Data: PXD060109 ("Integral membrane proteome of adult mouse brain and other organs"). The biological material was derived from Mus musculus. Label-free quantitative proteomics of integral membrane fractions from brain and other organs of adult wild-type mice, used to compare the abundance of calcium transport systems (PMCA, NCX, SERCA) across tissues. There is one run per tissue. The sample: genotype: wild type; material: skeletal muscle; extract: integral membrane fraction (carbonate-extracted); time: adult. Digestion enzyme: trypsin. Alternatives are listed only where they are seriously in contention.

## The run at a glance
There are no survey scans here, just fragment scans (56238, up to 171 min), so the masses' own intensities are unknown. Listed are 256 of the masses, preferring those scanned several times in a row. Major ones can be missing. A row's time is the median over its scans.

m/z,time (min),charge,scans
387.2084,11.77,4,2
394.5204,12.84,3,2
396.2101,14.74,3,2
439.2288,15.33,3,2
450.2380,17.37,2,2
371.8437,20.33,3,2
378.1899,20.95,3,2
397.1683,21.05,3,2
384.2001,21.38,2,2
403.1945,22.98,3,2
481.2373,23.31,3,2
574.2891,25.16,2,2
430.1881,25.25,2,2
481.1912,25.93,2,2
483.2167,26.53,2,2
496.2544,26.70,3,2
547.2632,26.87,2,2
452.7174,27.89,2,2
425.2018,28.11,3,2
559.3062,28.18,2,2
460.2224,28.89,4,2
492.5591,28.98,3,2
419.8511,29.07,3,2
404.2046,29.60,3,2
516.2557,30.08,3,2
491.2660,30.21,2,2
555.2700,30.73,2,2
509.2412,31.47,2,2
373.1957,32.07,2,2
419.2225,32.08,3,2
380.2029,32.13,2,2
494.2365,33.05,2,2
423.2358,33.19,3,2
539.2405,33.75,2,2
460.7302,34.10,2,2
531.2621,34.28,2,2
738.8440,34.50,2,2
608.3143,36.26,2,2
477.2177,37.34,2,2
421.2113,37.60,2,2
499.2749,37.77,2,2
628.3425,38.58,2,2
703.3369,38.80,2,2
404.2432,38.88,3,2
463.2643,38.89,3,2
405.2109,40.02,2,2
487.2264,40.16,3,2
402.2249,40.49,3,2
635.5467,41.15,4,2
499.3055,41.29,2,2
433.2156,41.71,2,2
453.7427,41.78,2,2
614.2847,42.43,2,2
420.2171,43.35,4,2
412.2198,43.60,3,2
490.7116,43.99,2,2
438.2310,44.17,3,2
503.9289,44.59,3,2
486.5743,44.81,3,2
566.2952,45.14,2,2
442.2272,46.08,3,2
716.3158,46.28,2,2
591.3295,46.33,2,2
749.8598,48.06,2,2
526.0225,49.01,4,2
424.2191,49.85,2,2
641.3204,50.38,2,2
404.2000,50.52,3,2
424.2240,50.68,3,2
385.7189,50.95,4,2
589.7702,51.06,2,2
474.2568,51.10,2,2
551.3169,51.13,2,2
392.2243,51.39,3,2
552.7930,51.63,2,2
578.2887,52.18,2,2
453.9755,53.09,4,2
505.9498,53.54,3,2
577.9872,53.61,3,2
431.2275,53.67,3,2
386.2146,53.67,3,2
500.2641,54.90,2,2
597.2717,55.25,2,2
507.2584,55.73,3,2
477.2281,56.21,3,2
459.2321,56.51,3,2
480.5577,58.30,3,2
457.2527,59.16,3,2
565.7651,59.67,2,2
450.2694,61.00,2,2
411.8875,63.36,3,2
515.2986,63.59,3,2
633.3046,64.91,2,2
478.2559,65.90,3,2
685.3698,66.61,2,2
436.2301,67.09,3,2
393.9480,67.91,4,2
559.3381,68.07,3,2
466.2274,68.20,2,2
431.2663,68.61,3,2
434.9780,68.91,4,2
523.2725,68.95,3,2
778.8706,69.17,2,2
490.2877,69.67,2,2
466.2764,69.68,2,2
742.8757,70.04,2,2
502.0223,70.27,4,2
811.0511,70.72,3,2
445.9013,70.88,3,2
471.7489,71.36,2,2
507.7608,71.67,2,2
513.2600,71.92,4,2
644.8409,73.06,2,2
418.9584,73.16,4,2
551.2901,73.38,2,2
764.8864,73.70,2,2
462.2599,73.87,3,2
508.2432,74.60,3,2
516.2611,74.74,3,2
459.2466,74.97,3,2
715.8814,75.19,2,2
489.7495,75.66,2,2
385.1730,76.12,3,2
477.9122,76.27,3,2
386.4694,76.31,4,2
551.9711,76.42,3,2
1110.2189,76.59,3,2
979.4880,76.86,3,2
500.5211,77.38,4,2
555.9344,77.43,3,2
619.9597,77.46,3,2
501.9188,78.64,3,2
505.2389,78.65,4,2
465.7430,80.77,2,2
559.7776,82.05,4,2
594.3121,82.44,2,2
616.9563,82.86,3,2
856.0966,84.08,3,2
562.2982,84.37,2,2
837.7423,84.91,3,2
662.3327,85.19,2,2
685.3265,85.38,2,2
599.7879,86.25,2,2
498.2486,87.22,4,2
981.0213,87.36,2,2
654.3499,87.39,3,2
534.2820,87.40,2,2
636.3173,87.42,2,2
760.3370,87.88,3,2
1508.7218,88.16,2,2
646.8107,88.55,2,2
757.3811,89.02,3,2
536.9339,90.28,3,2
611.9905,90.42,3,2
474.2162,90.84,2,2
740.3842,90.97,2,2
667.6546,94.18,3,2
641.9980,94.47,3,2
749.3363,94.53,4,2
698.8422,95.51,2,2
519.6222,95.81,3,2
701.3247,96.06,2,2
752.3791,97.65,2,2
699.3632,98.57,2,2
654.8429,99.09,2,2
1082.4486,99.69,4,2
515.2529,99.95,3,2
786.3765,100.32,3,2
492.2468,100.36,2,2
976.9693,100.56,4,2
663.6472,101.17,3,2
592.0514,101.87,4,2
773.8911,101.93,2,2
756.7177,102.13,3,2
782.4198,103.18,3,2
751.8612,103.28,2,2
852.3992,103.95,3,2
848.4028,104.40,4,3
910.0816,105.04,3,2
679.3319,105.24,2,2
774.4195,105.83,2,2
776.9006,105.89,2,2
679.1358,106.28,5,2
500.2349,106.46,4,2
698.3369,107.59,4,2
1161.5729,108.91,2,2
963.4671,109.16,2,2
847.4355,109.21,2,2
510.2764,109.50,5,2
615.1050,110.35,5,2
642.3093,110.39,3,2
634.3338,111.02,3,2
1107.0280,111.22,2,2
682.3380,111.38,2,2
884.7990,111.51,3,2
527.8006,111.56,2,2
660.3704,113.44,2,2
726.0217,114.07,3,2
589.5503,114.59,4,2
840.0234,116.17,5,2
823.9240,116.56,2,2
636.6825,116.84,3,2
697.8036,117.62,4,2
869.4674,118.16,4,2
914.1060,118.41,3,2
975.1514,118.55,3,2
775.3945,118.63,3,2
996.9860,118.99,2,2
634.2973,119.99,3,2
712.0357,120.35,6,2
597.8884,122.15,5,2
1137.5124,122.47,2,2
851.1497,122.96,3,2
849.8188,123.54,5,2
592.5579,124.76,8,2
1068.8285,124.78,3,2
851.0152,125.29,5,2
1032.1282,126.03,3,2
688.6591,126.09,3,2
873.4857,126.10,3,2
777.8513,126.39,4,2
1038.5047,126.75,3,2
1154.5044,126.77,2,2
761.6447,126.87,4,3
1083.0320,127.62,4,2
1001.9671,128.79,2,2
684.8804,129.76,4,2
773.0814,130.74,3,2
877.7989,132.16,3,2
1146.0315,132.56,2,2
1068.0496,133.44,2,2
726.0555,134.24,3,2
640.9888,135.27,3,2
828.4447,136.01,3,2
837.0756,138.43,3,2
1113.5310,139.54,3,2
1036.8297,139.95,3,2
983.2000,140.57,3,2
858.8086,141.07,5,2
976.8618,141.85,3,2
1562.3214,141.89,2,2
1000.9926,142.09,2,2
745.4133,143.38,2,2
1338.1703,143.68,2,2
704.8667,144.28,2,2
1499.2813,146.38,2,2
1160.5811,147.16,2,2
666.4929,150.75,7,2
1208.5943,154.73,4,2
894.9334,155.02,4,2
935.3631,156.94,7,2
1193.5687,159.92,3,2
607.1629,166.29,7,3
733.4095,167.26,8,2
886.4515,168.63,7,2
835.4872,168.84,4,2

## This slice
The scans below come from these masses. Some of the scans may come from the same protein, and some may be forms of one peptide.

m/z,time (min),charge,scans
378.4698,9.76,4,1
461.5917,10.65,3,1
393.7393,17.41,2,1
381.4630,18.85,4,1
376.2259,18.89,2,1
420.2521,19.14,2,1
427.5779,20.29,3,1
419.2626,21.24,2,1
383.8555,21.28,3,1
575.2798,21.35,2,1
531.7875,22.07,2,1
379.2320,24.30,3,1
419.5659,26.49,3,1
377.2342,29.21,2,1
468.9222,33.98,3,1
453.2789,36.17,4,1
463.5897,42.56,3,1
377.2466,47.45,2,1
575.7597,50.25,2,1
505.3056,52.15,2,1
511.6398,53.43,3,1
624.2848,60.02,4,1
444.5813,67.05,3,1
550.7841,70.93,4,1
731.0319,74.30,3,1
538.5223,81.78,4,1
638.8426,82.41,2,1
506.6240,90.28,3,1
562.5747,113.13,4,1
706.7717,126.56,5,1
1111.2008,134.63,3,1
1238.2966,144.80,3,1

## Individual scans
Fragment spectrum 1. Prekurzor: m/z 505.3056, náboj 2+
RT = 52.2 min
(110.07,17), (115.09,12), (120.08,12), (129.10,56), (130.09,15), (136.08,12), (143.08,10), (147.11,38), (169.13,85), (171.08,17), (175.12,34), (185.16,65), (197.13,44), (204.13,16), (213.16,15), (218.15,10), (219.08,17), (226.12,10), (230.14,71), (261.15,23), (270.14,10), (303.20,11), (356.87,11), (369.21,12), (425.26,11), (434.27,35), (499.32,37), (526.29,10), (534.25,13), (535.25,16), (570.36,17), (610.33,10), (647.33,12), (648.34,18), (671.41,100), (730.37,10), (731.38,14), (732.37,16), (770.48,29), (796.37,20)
Interpreted peaks: y1 147.11, y2 204.13, y3 303.20, y5 499.32, y6 570.36, y7 671.41, y8 770.48, y9^2+ 434.27, b2 143.08, y1-18 129.10, y1-17 130.09, y9-18^2+ 425.26, a2 115.09, internal TAP 270.14, internal APVT 369.21
Hits: {"AAPVTAPVVGK": "99%"}
Protein: Titin (Ttn, A2ASS6)

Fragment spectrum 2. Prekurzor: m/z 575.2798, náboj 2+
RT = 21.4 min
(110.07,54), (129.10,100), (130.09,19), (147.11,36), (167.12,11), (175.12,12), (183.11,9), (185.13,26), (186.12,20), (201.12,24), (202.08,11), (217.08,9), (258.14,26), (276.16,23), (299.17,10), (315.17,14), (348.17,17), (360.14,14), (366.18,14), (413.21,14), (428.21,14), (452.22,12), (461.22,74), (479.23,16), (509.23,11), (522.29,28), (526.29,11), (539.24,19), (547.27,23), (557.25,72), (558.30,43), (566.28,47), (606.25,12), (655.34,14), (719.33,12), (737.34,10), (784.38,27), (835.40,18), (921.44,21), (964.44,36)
Interpreted peaks: y1 147.11, y2 276.16, y3 413.21, y4 526.29, y5 655.34, y6 784.38, y7 921.44, y7^2+ 461.22, b3 366.18, b6 737.34, y1-18 129.10, y1-17 130.09, y2-18 258.14, y7-18^2+ 452.22, b3-18 348.17, b5-18 606.25, b6-18 719.33, a2 201.12, parent-18^2+ 566.28, internal HEEL 509.23, H immonium 110.07
Hits: {"EVHEELHEK": "99%"}
Protein: Titin (Ttn, A2ASS6)

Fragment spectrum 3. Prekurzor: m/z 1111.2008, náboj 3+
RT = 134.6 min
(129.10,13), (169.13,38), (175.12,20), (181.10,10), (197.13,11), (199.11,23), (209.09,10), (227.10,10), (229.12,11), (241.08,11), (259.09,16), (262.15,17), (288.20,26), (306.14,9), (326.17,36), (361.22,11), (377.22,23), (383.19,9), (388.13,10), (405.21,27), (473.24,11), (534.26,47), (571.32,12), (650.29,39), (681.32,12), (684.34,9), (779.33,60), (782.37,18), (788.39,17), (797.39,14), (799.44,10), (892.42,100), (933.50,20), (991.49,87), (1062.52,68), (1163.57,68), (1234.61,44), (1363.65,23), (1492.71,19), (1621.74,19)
Interpreted peaks: y1 175.12, y2 262.15, y3 361.22, y5 650.29, y6 779.33, y7 892.42, y8 991.49, y9 1062.52, y10 1163.57, y11 1234.61, y12 1363.65, y13 1492.71, y14 1621.74, b2 227.10, y4-17 473.24, b2-18 209.09, b3-18 306.14, b4-18 405.21, b5-18 534.26, b6-18 681.32, b7-18 782.37, b14-18^2+ 797.39, a2 199.11, internal PV-28 169.13, internal PV 197.13, internal VE 229.12, internal EE-18 241.08, internal EE 259.09, internal PVE 326.17, internal FTK 377.22, internal EEE 388.13
Hits: {"EPPVEFTKPLEDQTVEEEATAVLEC[+57.0215]EVSR": "99%"}
Protein: Titin (Ttn, A2ASS6)

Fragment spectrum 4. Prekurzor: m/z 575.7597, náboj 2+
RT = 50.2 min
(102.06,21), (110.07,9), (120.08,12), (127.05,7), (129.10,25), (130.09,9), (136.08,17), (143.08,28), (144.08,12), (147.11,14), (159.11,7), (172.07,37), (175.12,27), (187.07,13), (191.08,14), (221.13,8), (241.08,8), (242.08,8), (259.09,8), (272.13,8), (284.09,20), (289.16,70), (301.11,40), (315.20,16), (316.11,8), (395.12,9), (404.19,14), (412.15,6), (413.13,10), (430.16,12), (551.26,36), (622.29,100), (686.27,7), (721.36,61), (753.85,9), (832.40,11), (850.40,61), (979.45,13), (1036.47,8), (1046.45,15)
Interpreted peaks: y1 175.12, y2 289.16, y3 404.19, y4 551.26, y5 622.29, y6 721.36, y7 850.40, y8 979.45, y9 1036.47, b2 172.07, b3 301.11, b4 430.16, y2-17 272.13, y7-18 832.40, b3-17 284.09, b4-18 412.15, b4-17 413.13, a2 144.08, internal GE 187.07, internal EE-18 241.08, internal EE 259.09, internal GEE 316.11, E immonium 102.06, F immonium 120.08
Hits: {"NGEEVAFDNR": "99%"}
Protein: Titin (Ttn, A2ASS6)

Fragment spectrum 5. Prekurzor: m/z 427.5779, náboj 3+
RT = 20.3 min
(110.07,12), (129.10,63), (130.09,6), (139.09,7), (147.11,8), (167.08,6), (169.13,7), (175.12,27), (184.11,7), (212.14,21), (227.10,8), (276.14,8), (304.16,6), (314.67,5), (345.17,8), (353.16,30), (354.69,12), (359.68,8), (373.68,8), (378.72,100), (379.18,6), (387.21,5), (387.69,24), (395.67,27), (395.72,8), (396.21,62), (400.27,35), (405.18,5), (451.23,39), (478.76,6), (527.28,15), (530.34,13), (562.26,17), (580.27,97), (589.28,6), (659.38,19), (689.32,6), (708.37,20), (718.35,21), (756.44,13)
Interpreted peaks: y1 147.11, y5 589.28, y9^2+ 478.76, y10^2+ 527.28, y1-18 129.10, y1-17 130.09
Hits: {"KVPPAKAPEESK": "90%"}
Protein: Titin (Ttn, A2ASS6)

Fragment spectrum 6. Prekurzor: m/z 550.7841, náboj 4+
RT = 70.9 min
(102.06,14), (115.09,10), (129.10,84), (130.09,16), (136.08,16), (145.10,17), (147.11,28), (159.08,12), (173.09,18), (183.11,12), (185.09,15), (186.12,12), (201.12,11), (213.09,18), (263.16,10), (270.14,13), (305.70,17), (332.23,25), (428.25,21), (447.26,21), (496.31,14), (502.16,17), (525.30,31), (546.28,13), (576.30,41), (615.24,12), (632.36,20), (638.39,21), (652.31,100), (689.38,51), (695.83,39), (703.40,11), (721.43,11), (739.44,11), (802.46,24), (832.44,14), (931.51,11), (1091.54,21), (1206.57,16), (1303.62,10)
Interpreted peaks: y1 147.11, y3 332.23, y4 447.26, y5 576.30, y6 689.38, y7 802.46, y8 931.51, y9 1091.54, y9^2+ 546.28, y10 1206.57, y11 1303.62, y11^2+ 652.31, y12^2+ 695.83, b4 428.25, b5 525.30, b5^2+ 263.16, b6 638.39, b7 739.44, y1-18 129.10, y1-17 130.09, b7-18 721.43, internal TA-28 145.10, internal AS 159.08, internal TA 173.09, internal SP 185.09, internal KG 186.12, internal PD 213.09, internal PDC[+57.0215]E 502.16, internal PDC[+57.0215]EI 615.24, E immonium 102.06
Hits: {"LKGEPLTASPDC[+57.0215]EIIEDGKK": "99%"}
Protein: Titin (Ttn, A2ASS6)

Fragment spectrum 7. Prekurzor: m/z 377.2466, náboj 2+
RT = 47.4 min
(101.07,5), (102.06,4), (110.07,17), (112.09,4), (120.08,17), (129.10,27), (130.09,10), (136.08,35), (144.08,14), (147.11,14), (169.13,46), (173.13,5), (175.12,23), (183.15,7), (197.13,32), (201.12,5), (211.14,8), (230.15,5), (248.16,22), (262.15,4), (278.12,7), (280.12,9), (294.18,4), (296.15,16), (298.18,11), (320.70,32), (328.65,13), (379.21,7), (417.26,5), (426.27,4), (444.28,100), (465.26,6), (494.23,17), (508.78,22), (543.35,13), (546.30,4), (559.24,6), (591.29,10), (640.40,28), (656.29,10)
Interpreted peaks: y1 147.11, y2 248.16, y4 444.28, y5 543.35, y6 640.40, y6^2+ 320.70, b2 211.14, y1-18 129.10, y1-17 130.09, y2-18 230.15, y4-18 426.27, a2 183.15, internal PVP 294.18, internal PVT 298.18
Hits: {"IPVPVTK": "98%"}
Protein: Titin (Ttn, A2ASS6)

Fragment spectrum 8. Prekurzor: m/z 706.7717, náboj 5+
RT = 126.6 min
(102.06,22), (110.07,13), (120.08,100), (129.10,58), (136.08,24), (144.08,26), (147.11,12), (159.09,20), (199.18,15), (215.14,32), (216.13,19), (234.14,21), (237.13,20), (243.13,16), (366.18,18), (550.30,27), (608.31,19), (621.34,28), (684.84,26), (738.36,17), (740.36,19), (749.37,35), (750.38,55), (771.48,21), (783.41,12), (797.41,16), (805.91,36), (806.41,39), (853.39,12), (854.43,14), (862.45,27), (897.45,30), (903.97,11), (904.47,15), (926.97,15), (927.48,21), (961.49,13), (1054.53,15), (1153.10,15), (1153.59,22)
Interpreted peaks: y1 147.11, y2 234.14, y5 608.31, y9 1054.53, y12^2+ 684.84, y13^2+ 749.37, y14^2+ 805.91, y15^2+ 862.45, y16^2+ 926.97, b2 237.13, b3 366.18, b5 550.30, b6 621.34, b7 750.38, b8 897.45, b16^2+ 903.97, b21^3+ 783.41, y1-18 129.10, y2-18 216.13, y13-18^2+ 740.36, internal TI 215.14, internal EL 243.13, E immonium 102.06, H immonium 110.07, F immonium 120.08, y14^2+ 13C 806.41, b16^2+ 13C 904.47, y16^2+ 13C 927.48
Hits: {"VHELAAEFISKPQNLEILEGEKAEFVC[+57.0215]TISK": "99%"}
Protein: Titin (Ttn, A2ASS6)

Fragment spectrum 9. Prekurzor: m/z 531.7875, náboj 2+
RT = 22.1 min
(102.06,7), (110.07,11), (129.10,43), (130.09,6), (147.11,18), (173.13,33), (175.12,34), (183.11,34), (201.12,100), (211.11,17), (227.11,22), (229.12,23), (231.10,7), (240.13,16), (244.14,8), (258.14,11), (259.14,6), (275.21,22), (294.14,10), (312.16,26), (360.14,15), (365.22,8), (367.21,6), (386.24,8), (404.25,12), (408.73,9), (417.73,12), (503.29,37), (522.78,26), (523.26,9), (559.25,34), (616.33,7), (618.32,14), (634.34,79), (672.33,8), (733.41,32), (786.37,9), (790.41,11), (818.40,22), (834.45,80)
Interpreted peaks: y1 147.11, y2 275.21, y3 404.25, y5 634.34, y6 733.41, y6^2+ 367.21, y7 834.45, y7^2+ 417.73, b2 229.12, y1-18 129.10, y1-17 130.09, y3-18 386.24, y4-18^2+ 258.14, y5-18 616.33, y7-18^2+ 408.73, b2-18 211.11, b3-18 312.16, a1 102.06, a2 201.12, parent-18^2+ 522.78, internal TE 231.10, internal TEE 360.14
Hits: {"EVTVTEEKK": "99%"}
Protein: Titin (Ttn, A2ASS6)
Likely interfering peptide: SRAEDLNTR (2+), giving y1 175.12, b2 244.14, y4 503.29, b5 559.25, y5 618.32, b6 672.33, b7 786.37, y7 818.40

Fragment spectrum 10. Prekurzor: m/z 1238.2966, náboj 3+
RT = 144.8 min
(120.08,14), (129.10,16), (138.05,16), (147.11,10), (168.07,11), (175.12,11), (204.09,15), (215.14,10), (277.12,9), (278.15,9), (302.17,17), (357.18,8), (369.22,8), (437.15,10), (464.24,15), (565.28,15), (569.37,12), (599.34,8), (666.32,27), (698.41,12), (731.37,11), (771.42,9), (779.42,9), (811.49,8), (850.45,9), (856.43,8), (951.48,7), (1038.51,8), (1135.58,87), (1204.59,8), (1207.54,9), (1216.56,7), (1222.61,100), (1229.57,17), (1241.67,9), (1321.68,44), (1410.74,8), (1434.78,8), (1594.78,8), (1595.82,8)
Interpreted peaks: y1 147.11, y2 278.15, y3 464.24, y4 565.28, y5 666.32, y6 779.42, y7 850.45, y10 1135.58, y11 1222.61, y12 1321.68, y13 1434.78, y14 1594.78, b5 599.34, b6 698.41, b7 811.49, b11 1241.67, y1-18 129.10, y11-18 1204.59, b13-17 1410.74, b17-18^2+ 856.43, a2 215.14, internal FE 277.12, internal PSTA 357.18, internal FEC[+57.0215] 437.15, F immonium 120.08
Hits: {"EIKDIVLTEAESVGSSAIFEC[+57.0215]LVSPSTAITTWMK": "90%"}
Protein: Titin (Ttn, A2ASS6)

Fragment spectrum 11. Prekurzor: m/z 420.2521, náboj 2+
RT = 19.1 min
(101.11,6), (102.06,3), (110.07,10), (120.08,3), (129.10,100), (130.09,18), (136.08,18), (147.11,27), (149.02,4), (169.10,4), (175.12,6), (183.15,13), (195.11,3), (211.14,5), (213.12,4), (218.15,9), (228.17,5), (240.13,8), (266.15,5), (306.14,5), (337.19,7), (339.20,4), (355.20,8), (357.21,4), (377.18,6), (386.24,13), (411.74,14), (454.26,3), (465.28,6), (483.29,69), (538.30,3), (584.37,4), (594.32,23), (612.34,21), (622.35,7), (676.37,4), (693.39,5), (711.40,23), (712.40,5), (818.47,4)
Interpreted peaks: y1 147.11, y2 218.15, y4 386.24, y5 483.29, y6 612.34, y7 711.40, b2 228.17, b3 357.21, b4 454.26, b6 622.35, b7 693.39, y1-18 129.10, y1-17 130.09, y6-18 594.32, b2-17 211.14, b3-18 339.20, b7-17 676.37, a1 101.11, parent-17^2+ 411.74, internal PA 169.10, internal PP 195.11, internal PAA 240.13, internal PPA 266.15, internal PPAA 337.19, E immonium 102.06
Hits: {"KVEPPAAK": "99%"}
Protein: Titin (Ttn, A2ASS6)

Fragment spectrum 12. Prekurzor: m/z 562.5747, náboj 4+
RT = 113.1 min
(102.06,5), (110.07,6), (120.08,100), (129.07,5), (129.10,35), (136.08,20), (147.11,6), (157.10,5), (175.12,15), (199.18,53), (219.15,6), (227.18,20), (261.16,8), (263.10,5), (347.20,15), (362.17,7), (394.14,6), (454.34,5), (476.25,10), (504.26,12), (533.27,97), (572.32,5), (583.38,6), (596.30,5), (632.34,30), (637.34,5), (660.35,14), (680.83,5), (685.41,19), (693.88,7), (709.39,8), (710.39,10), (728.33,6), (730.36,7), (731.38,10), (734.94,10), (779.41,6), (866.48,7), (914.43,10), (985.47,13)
Interpreted peaks: y1 175.12, y3 347.20, y4 476.25, y5 533.27, y6 632.34, y7 779.41, y9^2+ 504.26, b2 227.18, b4 454.34, b5 583.38, b12^2+ 685.41, b13^2+ 734.94, a2 199.18, internal GV-28 129.10, internal GV 157.10, E immonium 102.06, F immonium 120.08, Y immonium 136.08
Hits: {"LIKVEKPLYGVEVFVGETAR": "99%"}
Protein: Titin (Ttn, A2ASS6)

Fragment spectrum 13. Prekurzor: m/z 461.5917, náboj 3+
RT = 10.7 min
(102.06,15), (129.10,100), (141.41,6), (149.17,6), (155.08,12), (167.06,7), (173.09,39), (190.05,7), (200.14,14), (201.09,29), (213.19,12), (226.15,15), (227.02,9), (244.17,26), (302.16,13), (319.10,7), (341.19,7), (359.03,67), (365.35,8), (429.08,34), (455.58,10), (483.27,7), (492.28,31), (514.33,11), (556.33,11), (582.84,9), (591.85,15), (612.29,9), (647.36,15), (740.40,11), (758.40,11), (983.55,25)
Interpreted peaks: y2 244.17, y5 514.33, y7 758.40, y9 983.55, y9^2+ 492.28, y10^2+ 556.33, y11^2+ 591.85, b2 201.09, b7 740.40, y1-18 129.10, y2-18 226.15, y9-18^2+ 483.27, y11-18^2+ 582.84, y12-18^2+ 647.36, a2 173.09, parent-18^3+ 455.58, internal AK 200.14, E immonium 102.06
Hits: {"AEAKPKDEAAKPK": "99%"}
Protein: Titin (Ttn, A2ASS6)

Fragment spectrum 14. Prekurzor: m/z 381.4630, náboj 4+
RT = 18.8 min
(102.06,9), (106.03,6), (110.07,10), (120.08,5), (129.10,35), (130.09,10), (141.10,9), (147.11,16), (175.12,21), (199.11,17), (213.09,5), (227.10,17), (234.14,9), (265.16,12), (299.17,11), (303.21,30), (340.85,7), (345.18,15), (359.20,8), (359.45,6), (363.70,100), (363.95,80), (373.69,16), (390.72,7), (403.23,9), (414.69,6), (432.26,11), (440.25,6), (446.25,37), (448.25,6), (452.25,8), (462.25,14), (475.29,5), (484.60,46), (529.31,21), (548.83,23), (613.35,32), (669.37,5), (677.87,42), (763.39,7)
Interpreted peaks: y1 175.12, y2 303.21, y3 432.26, y4 529.31, y4^2+ 265.16, y9^2+ 548.83, y10^2+ 613.35, y11^2+ 677.87, y11^3+ 452.25, y12^3+ 484.60, y12^4+ 363.70, a2 141.10, internal ESK 345.18, E immonium 102.06, y12^4+ 13C 363.95
Hits: {"APEESKRPVPEKR": "99%"}
Protein: Titin (Ttn, A2ASS6)

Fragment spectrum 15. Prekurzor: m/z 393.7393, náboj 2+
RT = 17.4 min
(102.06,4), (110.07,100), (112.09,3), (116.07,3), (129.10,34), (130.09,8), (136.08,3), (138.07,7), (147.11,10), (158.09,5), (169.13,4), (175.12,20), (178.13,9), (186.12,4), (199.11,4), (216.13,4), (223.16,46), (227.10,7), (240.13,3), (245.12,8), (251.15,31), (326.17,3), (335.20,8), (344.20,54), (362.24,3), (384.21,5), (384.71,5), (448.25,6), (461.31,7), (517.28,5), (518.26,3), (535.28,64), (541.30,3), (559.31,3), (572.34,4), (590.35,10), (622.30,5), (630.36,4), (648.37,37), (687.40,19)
Interpreted peaks: y1 147.11, y3 362.24, y4 461.31, y5 590.35, y6 687.40, y6^2+ 344.20, b3 326.17, y1-18 129.10, y1-17 130.09, y5-18 572.34, y6-18^2+ 335.20, a2 169.13, internal PEVSK 541.30, E immonium 102.06
Hits: {"VPEVSKK": "99%"}
Protein: Titin (Ttn, A2ASS6)

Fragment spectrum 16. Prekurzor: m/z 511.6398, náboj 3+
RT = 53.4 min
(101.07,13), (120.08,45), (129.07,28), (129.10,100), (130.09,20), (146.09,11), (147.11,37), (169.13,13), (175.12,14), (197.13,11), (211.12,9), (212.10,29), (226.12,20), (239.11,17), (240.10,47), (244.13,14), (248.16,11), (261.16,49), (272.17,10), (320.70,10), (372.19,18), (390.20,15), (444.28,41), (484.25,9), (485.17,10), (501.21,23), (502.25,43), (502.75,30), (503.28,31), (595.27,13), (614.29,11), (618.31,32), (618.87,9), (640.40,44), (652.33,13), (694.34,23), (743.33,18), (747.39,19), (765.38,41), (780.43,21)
Compared with scan 7, this peptide measures about 779.42 Da heavier. Recurring here: that scan's y1, y2, y4, y6 and y6^2+.
Interpreted peaks: y1 147.11, y2 248.16, y4 444.28, y6 640.40, y6^2+ 320.70, y11^2+ 618.87, b6 652.33, b7 780.43, y1-18 129.10, y1-17 130.09
Hits: {"KPAPEEKIPVPVTK": "99%"}
Protein: Titin (Ttn, A2ASS6)
Likely interfering peptide: QQFDLENK (2+), giving y2 261.16, y3 390.20, y4 503.28, y5 618.31, y6 765.38

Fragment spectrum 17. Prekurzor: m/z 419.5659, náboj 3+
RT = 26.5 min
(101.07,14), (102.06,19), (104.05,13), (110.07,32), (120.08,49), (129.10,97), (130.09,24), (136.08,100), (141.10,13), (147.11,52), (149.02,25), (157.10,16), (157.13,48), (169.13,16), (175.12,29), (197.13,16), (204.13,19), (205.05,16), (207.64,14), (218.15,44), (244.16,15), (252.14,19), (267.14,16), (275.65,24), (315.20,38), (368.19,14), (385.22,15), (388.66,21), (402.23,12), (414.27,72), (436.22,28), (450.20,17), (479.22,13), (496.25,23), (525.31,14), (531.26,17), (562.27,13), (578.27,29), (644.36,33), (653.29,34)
Interpreted peaks: y1 147.11, y2 218.15, y4 414.27, y4^2+ 207.64, y6 644.36, y1-18 129.10, y1-17 130.09, b3-18 368.19, b4-18 496.25, a1 102.06, internal KQQ 385.22, Q immonium 101.07
Hits: {"EKQQVTEPVAK": "90%"}
Protein: Titin (Ttn, A2ASS6)

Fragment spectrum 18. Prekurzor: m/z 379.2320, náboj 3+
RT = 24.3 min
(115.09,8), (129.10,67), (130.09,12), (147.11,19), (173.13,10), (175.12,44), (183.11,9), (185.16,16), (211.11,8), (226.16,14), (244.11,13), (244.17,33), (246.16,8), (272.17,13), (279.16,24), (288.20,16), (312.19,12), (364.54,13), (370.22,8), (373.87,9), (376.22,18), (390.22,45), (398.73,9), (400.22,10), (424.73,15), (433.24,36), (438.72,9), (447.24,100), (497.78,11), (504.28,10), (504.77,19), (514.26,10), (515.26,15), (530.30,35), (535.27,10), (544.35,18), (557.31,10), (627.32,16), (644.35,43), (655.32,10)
Interpreted peaks: y1 147.11, y2 244.17, b4 400.22, y1-18 129.10, y1-17 130.09, y2-18 226.16, b2-17 183.11
Hits: {"KAEAPPAKVPK": "90%"}
Protein: Titin (Ttn, A2ASS6)

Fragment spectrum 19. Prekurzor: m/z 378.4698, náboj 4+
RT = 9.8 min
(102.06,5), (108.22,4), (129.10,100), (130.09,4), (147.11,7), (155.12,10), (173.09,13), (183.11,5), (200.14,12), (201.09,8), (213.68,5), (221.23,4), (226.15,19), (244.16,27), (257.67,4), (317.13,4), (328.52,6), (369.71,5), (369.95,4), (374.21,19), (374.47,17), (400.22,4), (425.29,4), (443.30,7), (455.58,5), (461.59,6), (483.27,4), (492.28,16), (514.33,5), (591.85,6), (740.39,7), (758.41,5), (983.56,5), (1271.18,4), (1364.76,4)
Compared with scan 13, the neutral mass is about 128.10 Da heavier. Shared peaks include scan 13's y2, y5, y7, y9, y9^2+ and y11^2+.
Interpreted peaks: y1 147.11, y2 244.16, y4 443.30, y5 514.33, y5^2+ 257.67, y7 758.41, y9 983.56, y9^2+ 492.28, y9^3+ 328.52, y11^2+ 591.85, y13^3+ 461.59, b2 200.14, b4 400.22, b13 1364.76, b13^3+ 455.58, y1-18 129.10, y1-17 130.09, y2-18 226.15, y4-18 425.29, y7-18 740.39, y9-18^2+ 483.27, b2-17 183.11, parent-17^4+ 374.21, internal AE-28 173.09, internal AE 201.09, E immonium 102.06, parent-17^4+ 13C 374.47
Hits: {"KAEAKPKDEAAKPK": "99%"}
Protein: Titin (Ttn, A2ASS6)

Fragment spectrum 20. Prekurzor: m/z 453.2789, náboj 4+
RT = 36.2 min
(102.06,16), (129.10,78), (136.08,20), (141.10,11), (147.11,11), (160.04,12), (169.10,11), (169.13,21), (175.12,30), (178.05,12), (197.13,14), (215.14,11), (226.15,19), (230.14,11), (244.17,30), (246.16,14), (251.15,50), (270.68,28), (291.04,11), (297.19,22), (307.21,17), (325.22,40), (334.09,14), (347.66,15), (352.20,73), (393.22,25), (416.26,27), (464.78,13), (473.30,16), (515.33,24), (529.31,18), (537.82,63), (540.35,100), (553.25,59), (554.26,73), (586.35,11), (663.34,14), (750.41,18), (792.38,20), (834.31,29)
Interpreted peaks: y1 147.11, y2 244.17, y5 540.35, y5^2+ 270.68, b2 226.15, b3 325.22, b9^2+ 473.30, b10^2+ 537.82, b11^2+ 586.35, y1-18 129.10, b3-18 307.21, b9-17^2+ 464.78, b10-17^2+ 529.31, internal KPA 297.19, E immonium 102.06
Hits: {"KPVPVKPAQEPVPAKPK": "99%"}
Protein: Titin (Ttn, A2ASS6)

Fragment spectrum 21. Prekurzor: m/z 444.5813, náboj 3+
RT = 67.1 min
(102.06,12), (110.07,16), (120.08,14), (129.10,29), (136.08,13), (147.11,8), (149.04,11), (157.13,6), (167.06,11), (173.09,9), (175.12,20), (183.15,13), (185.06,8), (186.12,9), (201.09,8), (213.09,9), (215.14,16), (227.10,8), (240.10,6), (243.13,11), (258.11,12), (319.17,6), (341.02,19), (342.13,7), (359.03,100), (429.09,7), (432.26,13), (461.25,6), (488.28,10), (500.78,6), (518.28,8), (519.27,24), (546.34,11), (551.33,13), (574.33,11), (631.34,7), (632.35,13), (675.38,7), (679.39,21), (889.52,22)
Interpreted peaks: y1 175.12, y4 551.33, y5 679.39, y7 889.52, b2 243.13, y8-18^2+ 500.78, a2 215.14, E immonium 102.06, F immonium 120.08
Hits: {"IEAEPIQFTKR": "99%"}
Protein: Titin (Ttn, A2ASS6)

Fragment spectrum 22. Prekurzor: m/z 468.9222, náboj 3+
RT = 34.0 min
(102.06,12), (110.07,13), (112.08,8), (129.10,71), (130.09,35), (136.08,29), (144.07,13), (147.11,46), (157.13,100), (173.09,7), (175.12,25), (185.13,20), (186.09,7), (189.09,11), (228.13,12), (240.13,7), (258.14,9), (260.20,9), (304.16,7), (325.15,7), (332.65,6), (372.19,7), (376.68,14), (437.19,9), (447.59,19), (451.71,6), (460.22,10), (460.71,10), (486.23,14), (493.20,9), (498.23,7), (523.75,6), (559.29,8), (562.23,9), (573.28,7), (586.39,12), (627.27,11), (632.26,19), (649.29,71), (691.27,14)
Interpreted peaks: y1 147.11, y2 260.20, y5 586.39, b4 562.23, b5 691.27, b8^2+ 523.75, b9^2+ 573.28, y1-18 129.10, y1-17 130.09, b4-64 498.23, parent-64^3+ 447.59, E immonium 102.06
Hits: {"RM[+15.9949]EEEKVQVIK": "99%"}
Protein: Titin (Ttn, A2ASS6)

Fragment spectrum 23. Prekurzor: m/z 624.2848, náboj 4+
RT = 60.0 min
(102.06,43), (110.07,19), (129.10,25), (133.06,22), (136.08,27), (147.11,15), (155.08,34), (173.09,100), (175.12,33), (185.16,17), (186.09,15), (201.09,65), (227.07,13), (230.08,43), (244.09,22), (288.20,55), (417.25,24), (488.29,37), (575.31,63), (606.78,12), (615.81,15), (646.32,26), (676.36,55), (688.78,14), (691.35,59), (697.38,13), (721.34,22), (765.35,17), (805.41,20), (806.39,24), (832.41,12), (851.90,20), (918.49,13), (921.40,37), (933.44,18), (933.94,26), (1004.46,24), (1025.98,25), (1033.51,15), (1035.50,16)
Interpreted peaks: y1 175.12, y2 288.20, y3 417.25, y4 488.29, y5 575.31, y6 676.36, y7 805.41, y8 918.49, y9 1033.51, y14^2+ 851.90, y15^2+ 933.44, y17^2+ 1025.98, y19^3+ 765.35, b2 201.09, a2 173.09, internal QG 186.09, internal DQ 244.09, E immonium 102.06, H immonium 110.07, Y immonium 136.08, y15^2+ 13C 933.94
Hits: {"AEDQGQYTC[+71.0371]KHEDLETSAELR": "70%"}
Protein: Titin (Ttn, A2ASS6), if the peptide is right

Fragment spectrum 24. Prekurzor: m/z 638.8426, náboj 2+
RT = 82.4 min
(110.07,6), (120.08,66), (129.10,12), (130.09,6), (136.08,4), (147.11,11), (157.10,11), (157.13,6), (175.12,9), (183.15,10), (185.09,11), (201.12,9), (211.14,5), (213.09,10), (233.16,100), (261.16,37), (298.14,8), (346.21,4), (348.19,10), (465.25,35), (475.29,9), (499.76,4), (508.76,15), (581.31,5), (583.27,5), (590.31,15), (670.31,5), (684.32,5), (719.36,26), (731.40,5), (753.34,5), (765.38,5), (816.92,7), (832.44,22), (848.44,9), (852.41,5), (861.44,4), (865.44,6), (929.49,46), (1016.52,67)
Interpreted peaks: y1 147.11, y4 475.29, y5 590.31, y6 719.36, y7 832.44, y8 929.49, y8^2+ 465.25, y9 1016.52, y9^2+ 508.76, b2 261.16, b3 348.19, y1-18 129.10, y1-17 130.09, y9-18^2+ 499.76, a2 233.16, internal SP-28 157.10, internal PL-28 183.15, internal SP 185.09, internal IS 201.12, internal PL 211.14, internal PLEDQ 583.27, internal PLEDQT 684.32, F immonium 120.08
Hits: {"FISPLEDQTVK": "99%"}
Protein: Titin (Ttn, A2ASS6)

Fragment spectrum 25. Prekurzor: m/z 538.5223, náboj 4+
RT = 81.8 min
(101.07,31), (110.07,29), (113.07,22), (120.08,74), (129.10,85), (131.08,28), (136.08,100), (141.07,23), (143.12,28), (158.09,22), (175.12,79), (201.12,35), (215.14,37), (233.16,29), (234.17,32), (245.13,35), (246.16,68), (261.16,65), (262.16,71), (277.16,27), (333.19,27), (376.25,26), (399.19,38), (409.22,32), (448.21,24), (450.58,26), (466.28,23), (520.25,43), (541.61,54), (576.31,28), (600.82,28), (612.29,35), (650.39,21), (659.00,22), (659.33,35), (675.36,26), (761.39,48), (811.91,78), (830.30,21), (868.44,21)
Interpreted peaks: y1 175.12, y3 333.19, y4 448.21, y5 576.31, y11^2+ 675.36, y11^3+ 450.58, y13^2+ 761.39, y14^2+ 811.91, y14^3+ 541.61, y15^2+ 868.44, y1-17 158.09, b2-18 141.07, a2 131.08, Q immonium 101.07, F immonium 120.08
Hits: {"GTQEITGDDRFELIKDGTR": "90%"}
Protein: Titin (Ttn, A2ASS6)

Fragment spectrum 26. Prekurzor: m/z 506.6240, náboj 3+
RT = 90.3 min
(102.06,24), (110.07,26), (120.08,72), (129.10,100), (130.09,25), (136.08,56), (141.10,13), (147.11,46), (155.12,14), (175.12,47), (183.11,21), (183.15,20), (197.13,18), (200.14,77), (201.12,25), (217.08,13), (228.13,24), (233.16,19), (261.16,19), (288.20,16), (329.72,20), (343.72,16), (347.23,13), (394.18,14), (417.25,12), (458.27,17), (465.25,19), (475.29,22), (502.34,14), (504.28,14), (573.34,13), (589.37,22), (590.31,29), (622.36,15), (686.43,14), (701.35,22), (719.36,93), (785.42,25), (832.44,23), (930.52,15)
Compared with scan 24, the neutral mass is about 241.18 Da heavier. The peaks in common include scan 24's y1, y4, y5, y6, y7 and y8^2+. Moved by the same mass: scan 24's b2 to 502.34 (b4 here), b3 to 589.37 (b5 here).
Interpreted peaks: y1 147.11, y3 347.23, y4 475.29, y5 590.31, y6 719.36, y7 832.44, y8^2+ 465.25, b4 502.34, b5 589.37, b6 686.43, b6^2+ 343.72, y1-18 129.10, y1-17 130.09, y4-17 458.27, y6-18 701.35, internal IS-18 183.11, internal IS 201.12, internal FI-28 233.16, internal FI 261.16, E immonium 102.06, F immonium 120.08
Hits: {"LKFISPLEDQTVK": "99%"}
Protein: Titin (Ttn, A2ASS6)

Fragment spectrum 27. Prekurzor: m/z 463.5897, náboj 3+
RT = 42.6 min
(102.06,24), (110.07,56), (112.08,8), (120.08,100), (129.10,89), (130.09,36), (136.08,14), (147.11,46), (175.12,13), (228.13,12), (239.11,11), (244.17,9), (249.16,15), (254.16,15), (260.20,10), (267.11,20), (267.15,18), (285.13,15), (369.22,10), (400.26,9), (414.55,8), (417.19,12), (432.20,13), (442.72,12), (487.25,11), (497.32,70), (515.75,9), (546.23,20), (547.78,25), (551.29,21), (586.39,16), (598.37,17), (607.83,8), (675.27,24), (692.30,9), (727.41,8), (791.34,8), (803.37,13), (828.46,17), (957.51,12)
Against scan 22, this peptide measures about 16.00 Da lighter. Recurring here: that scan's y1, y2 and y5. Shifted by that mass, divided by the ion's charge: scan 22's b4 to 546.23, b5 to 675.27, b8^2+ to 515.75.
Interpreted peaks: y1 147.11, y2 260.20, y4^2+ 244.17, y5 586.39, b3 417.19, b4 546.23, b5 675.27, b6 803.37, b8^2+ 515.75, y1-18 129.10, y1-17 130.09, b7-18^2+ 442.72, E immonium 102.06
Hits: {"RMEEEKVQVIK": "99%"}
Protein: Titin (Ttn, A2ASS6)
Likely interfering peptide: FFHETETPRPK (3+), giving b3 432.20, y4 497.32, y5 598.37, y6 727.41, b6 791.34, y7 828.46, y8 957.51

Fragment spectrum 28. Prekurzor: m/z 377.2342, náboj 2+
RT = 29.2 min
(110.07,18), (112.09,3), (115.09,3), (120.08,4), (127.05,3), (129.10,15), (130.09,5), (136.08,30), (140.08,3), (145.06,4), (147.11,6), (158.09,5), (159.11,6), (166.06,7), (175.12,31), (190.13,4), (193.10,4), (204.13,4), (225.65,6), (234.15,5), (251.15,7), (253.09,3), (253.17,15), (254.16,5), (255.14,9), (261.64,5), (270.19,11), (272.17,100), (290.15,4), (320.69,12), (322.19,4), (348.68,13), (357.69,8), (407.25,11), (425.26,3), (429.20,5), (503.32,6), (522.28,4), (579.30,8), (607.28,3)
Interpreted peaks: y1 147.11, y2 234.15, y5 503.32, y6^2+ 320.69, b2 251.15, y1-18 129.10, y1-17 130.09, H immonium 110.07
Hits: {"IHVAVSK": "90%"}
Protein: Titin (Ttn, A2ASS6)

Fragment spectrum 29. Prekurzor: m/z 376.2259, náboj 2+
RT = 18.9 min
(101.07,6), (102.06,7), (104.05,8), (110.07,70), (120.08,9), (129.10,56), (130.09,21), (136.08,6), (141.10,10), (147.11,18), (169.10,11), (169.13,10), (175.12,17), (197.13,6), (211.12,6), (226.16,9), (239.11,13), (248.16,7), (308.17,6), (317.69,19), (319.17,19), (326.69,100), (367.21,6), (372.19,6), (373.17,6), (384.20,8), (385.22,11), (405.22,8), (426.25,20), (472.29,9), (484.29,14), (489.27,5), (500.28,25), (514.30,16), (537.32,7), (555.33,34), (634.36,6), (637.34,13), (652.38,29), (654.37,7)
Interpreted peaks: y1 147.11, y2 248.16, y3 385.22, y4 484.29, y5 555.33, y6 652.38, y6^2+ 326.69, b2 197.13, y1-18 129.10, y1-17 130.09, y3-18 367.21, y5-18 537.32, y6-18 634.36, y6-18^2+ 317.69, a2 169.13, internal PA-28 141.10, internal PA 169.10, internal HT-28 211.12, internal HT 239.11, internal AVH 308.17, internal PAVH 405.22, H immonium 110.07
Hits: {"VPAVHTK": "99%"}
Protein: Titin (Ttn, A2ASS6)

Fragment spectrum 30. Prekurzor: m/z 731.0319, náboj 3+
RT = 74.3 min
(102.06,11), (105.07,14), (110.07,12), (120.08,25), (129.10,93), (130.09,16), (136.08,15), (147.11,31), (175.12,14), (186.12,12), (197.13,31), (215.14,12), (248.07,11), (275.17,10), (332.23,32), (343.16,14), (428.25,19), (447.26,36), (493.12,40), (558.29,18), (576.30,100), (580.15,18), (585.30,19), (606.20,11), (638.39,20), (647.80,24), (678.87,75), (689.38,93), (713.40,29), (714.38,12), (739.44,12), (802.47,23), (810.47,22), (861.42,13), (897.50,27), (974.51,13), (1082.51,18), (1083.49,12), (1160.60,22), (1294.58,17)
Against scan 6, this peptide measures about 9.03 Da lighter. Shared peaks include scan 6's b6, b7, y1, y3, y4, y5, y6 and y7. Moved by the same mass, divided by the ion's charge: scan 6's y9 to 1082.51, y11 to 1294.58, y11^2+ to 647.80.
Interpreted peaks: y1 147.11, y3 332.23, y4 447.26, y5 576.30, y6 689.38, y7 802.47, y9 1082.51, y11 1294.58, y11^2+ 647.80, b4 428.25, b6 638.39, b7 739.44, b8 810.47, b9 897.50, y1-18 129.10, y1-17 130.09, y5-18 558.29, internal KG 186.12, internal LT-18 197.13, internal LT 215.14, internal PDC[+47.9847]E 493.12, internal PDC[+47.9847]EI 606.20, E immonium 102.06
Hits: {"LKGEPLTASPDC[+47.9847]EIIEDGKK": "85%"}
Protein: Titin (Ttn, A2ASS6)

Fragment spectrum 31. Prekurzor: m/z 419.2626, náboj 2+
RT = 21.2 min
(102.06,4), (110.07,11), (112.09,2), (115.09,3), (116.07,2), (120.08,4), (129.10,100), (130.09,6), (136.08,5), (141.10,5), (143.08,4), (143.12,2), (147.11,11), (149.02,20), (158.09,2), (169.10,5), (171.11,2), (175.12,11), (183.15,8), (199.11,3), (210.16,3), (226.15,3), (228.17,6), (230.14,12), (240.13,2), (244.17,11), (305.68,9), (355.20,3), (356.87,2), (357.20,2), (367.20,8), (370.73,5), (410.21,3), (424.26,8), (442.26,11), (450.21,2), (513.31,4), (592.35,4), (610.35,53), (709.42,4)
Interpreted peaks: y1 147.11, y2 244.17, y4 442.26, y5 513.31, y6 610.35, y6^2+ 305.68, y7 709.42, b2 228.17, y1-18 129.10, y1-17 130.09, y2-18 226.15, y4-18 424.26, y6-18 592.35, b2-18 210.16, internal PAPT 367.20
Hits: {"KVPAPTPK": "99%"}
Protein: Titin (Ttn, A2ASS6)

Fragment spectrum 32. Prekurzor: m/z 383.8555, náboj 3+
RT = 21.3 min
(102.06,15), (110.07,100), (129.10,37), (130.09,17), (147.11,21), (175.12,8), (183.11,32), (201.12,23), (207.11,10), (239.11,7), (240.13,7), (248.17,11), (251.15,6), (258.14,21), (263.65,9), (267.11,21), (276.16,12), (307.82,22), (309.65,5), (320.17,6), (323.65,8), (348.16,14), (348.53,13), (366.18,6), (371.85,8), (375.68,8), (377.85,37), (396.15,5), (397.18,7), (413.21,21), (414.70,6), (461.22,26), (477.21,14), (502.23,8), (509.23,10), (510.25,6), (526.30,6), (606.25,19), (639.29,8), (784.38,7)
Same neutral mass as scan 2, at another charge and at about the same time. Shared peaks include that scan's b3, y1, y2, y3, y4, y6 and y7^2+.
Interpreted peaks: y1 147.11, y2 276.16, y3 413.21, y3^2+ 207.11, y4 526.30, y4^2+ 263.65, y6 784.38, y7^2+ 461.22, y7^3+ 307.82, b3 366.18, b8^2+ 502.23, y1-18 129.10, y1-17 130.09, y2-18 258.14, b3-18 348.16, b4-18 477.21, b5-18 606.25, a1 102.06, a2 201.12, parent-18^3+ 377.85, internal HE-28 239.11, internal LH 251.15, internal HE 267.11, internal HEE 396.15, internal HEEL 509.23, H immonium 110.07
Hits: {"EVHEELHEK": "99%"}
Protein: Titin (Ttn, A2ASS6)

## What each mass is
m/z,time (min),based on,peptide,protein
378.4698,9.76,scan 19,KAEAKPKDEAAKPK,Ttn
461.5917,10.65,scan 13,AEAKPKDEAAKPK,Ttn
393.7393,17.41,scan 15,VPEVSKK,Ttn
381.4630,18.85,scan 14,APEESKRPVPEKR,Ttn
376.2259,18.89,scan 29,VPAVHTK,Ttn
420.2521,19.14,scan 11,KVEPPAAK,Ttn
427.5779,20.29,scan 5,KVPPAKAPEESK,Ttn
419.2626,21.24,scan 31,KVPAPTPK,Ttn
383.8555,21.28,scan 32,EVHEELHEK,Ttn
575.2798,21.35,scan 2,EVHEELHEK,Ttn
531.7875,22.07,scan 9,EVTVTEEKK,Ttn
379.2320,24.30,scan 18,KAEAPPAKVPK,Ttn
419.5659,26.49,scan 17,EKQQVTEPVAK,Ttn
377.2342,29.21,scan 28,IHVAVSK,Ttn
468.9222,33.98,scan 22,RM[+15.9949]EEEKVQVIK,Ttn
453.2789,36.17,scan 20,KPVPVKPAQEPVPAKPK,Ttn
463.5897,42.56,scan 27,RMEEEKVQVIK,Ttn
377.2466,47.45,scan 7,IPVPVTK,Ttn
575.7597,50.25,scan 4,NGEEVAFDNR,Ttn
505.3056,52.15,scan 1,AAPVTAPVVGK,Ttn
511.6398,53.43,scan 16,KPAPEEKIPVPVTK,Ttn
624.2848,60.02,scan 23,AEDQGQYTC[+71.0371]KHEDLETSAELR (uncertain),"Ttn, if the peptide is right"
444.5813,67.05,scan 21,IEAEPIQFTKR,Ttn
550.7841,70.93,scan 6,LKGEPLTASPDC[+57.0215]EIIEDGKK,Ttn
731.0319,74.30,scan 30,LKGEPLTASPDC[+47.9847]EIIEDGKK,Ttn
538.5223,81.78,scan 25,GTQEITGDDRFELIKDGTR,Ttn
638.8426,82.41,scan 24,FISPLEDQTVK,Ttn
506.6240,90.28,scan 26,LKFISPLEDQTVK,Ttn
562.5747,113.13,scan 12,LIKVEKPLYGVEVFVGETAR,Ttn
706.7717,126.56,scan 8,VHELAAEFISKPQNLEILEGEKAEFVC[+57.0215]TISK,Ttn
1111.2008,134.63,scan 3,EPPVEFTKPLEDQTVEEEATAVLEC[+57.0215]EVSR,Ttn
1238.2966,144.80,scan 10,EIKDIVLTEAESVGSSAIFEC[+57.0215]LVSPSTAITTWMK,Ttn

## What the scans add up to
- Scans 1, 2, 3, 4, 5, 6, 7, 8, 9, 10, 11, 12, 13, 14, 15, 16, 17, 18, 19, 20, 21, 22, 24, 25, 26, 27, 28, 29, 30, 31 and 32: 28 peptides of Titin (Ttn, A2ASS6). These scans cover residues 9717-9727, 10042-10050, 10081-10098, 10118-10124, 10160-10166, 10194-10201, 10237-10250, 10475-10493, 10592-10600, 10665-10681, 10732-10742, 10948-10955, 11222-11232, 12835-12859, 12909-12942, 13363-13375, 13539-13558, 13574-13593, 13664-13682, 14071-14099, 14336-14366 and 14558-14567 of its 35213 residues. Scan 23 may belong here too.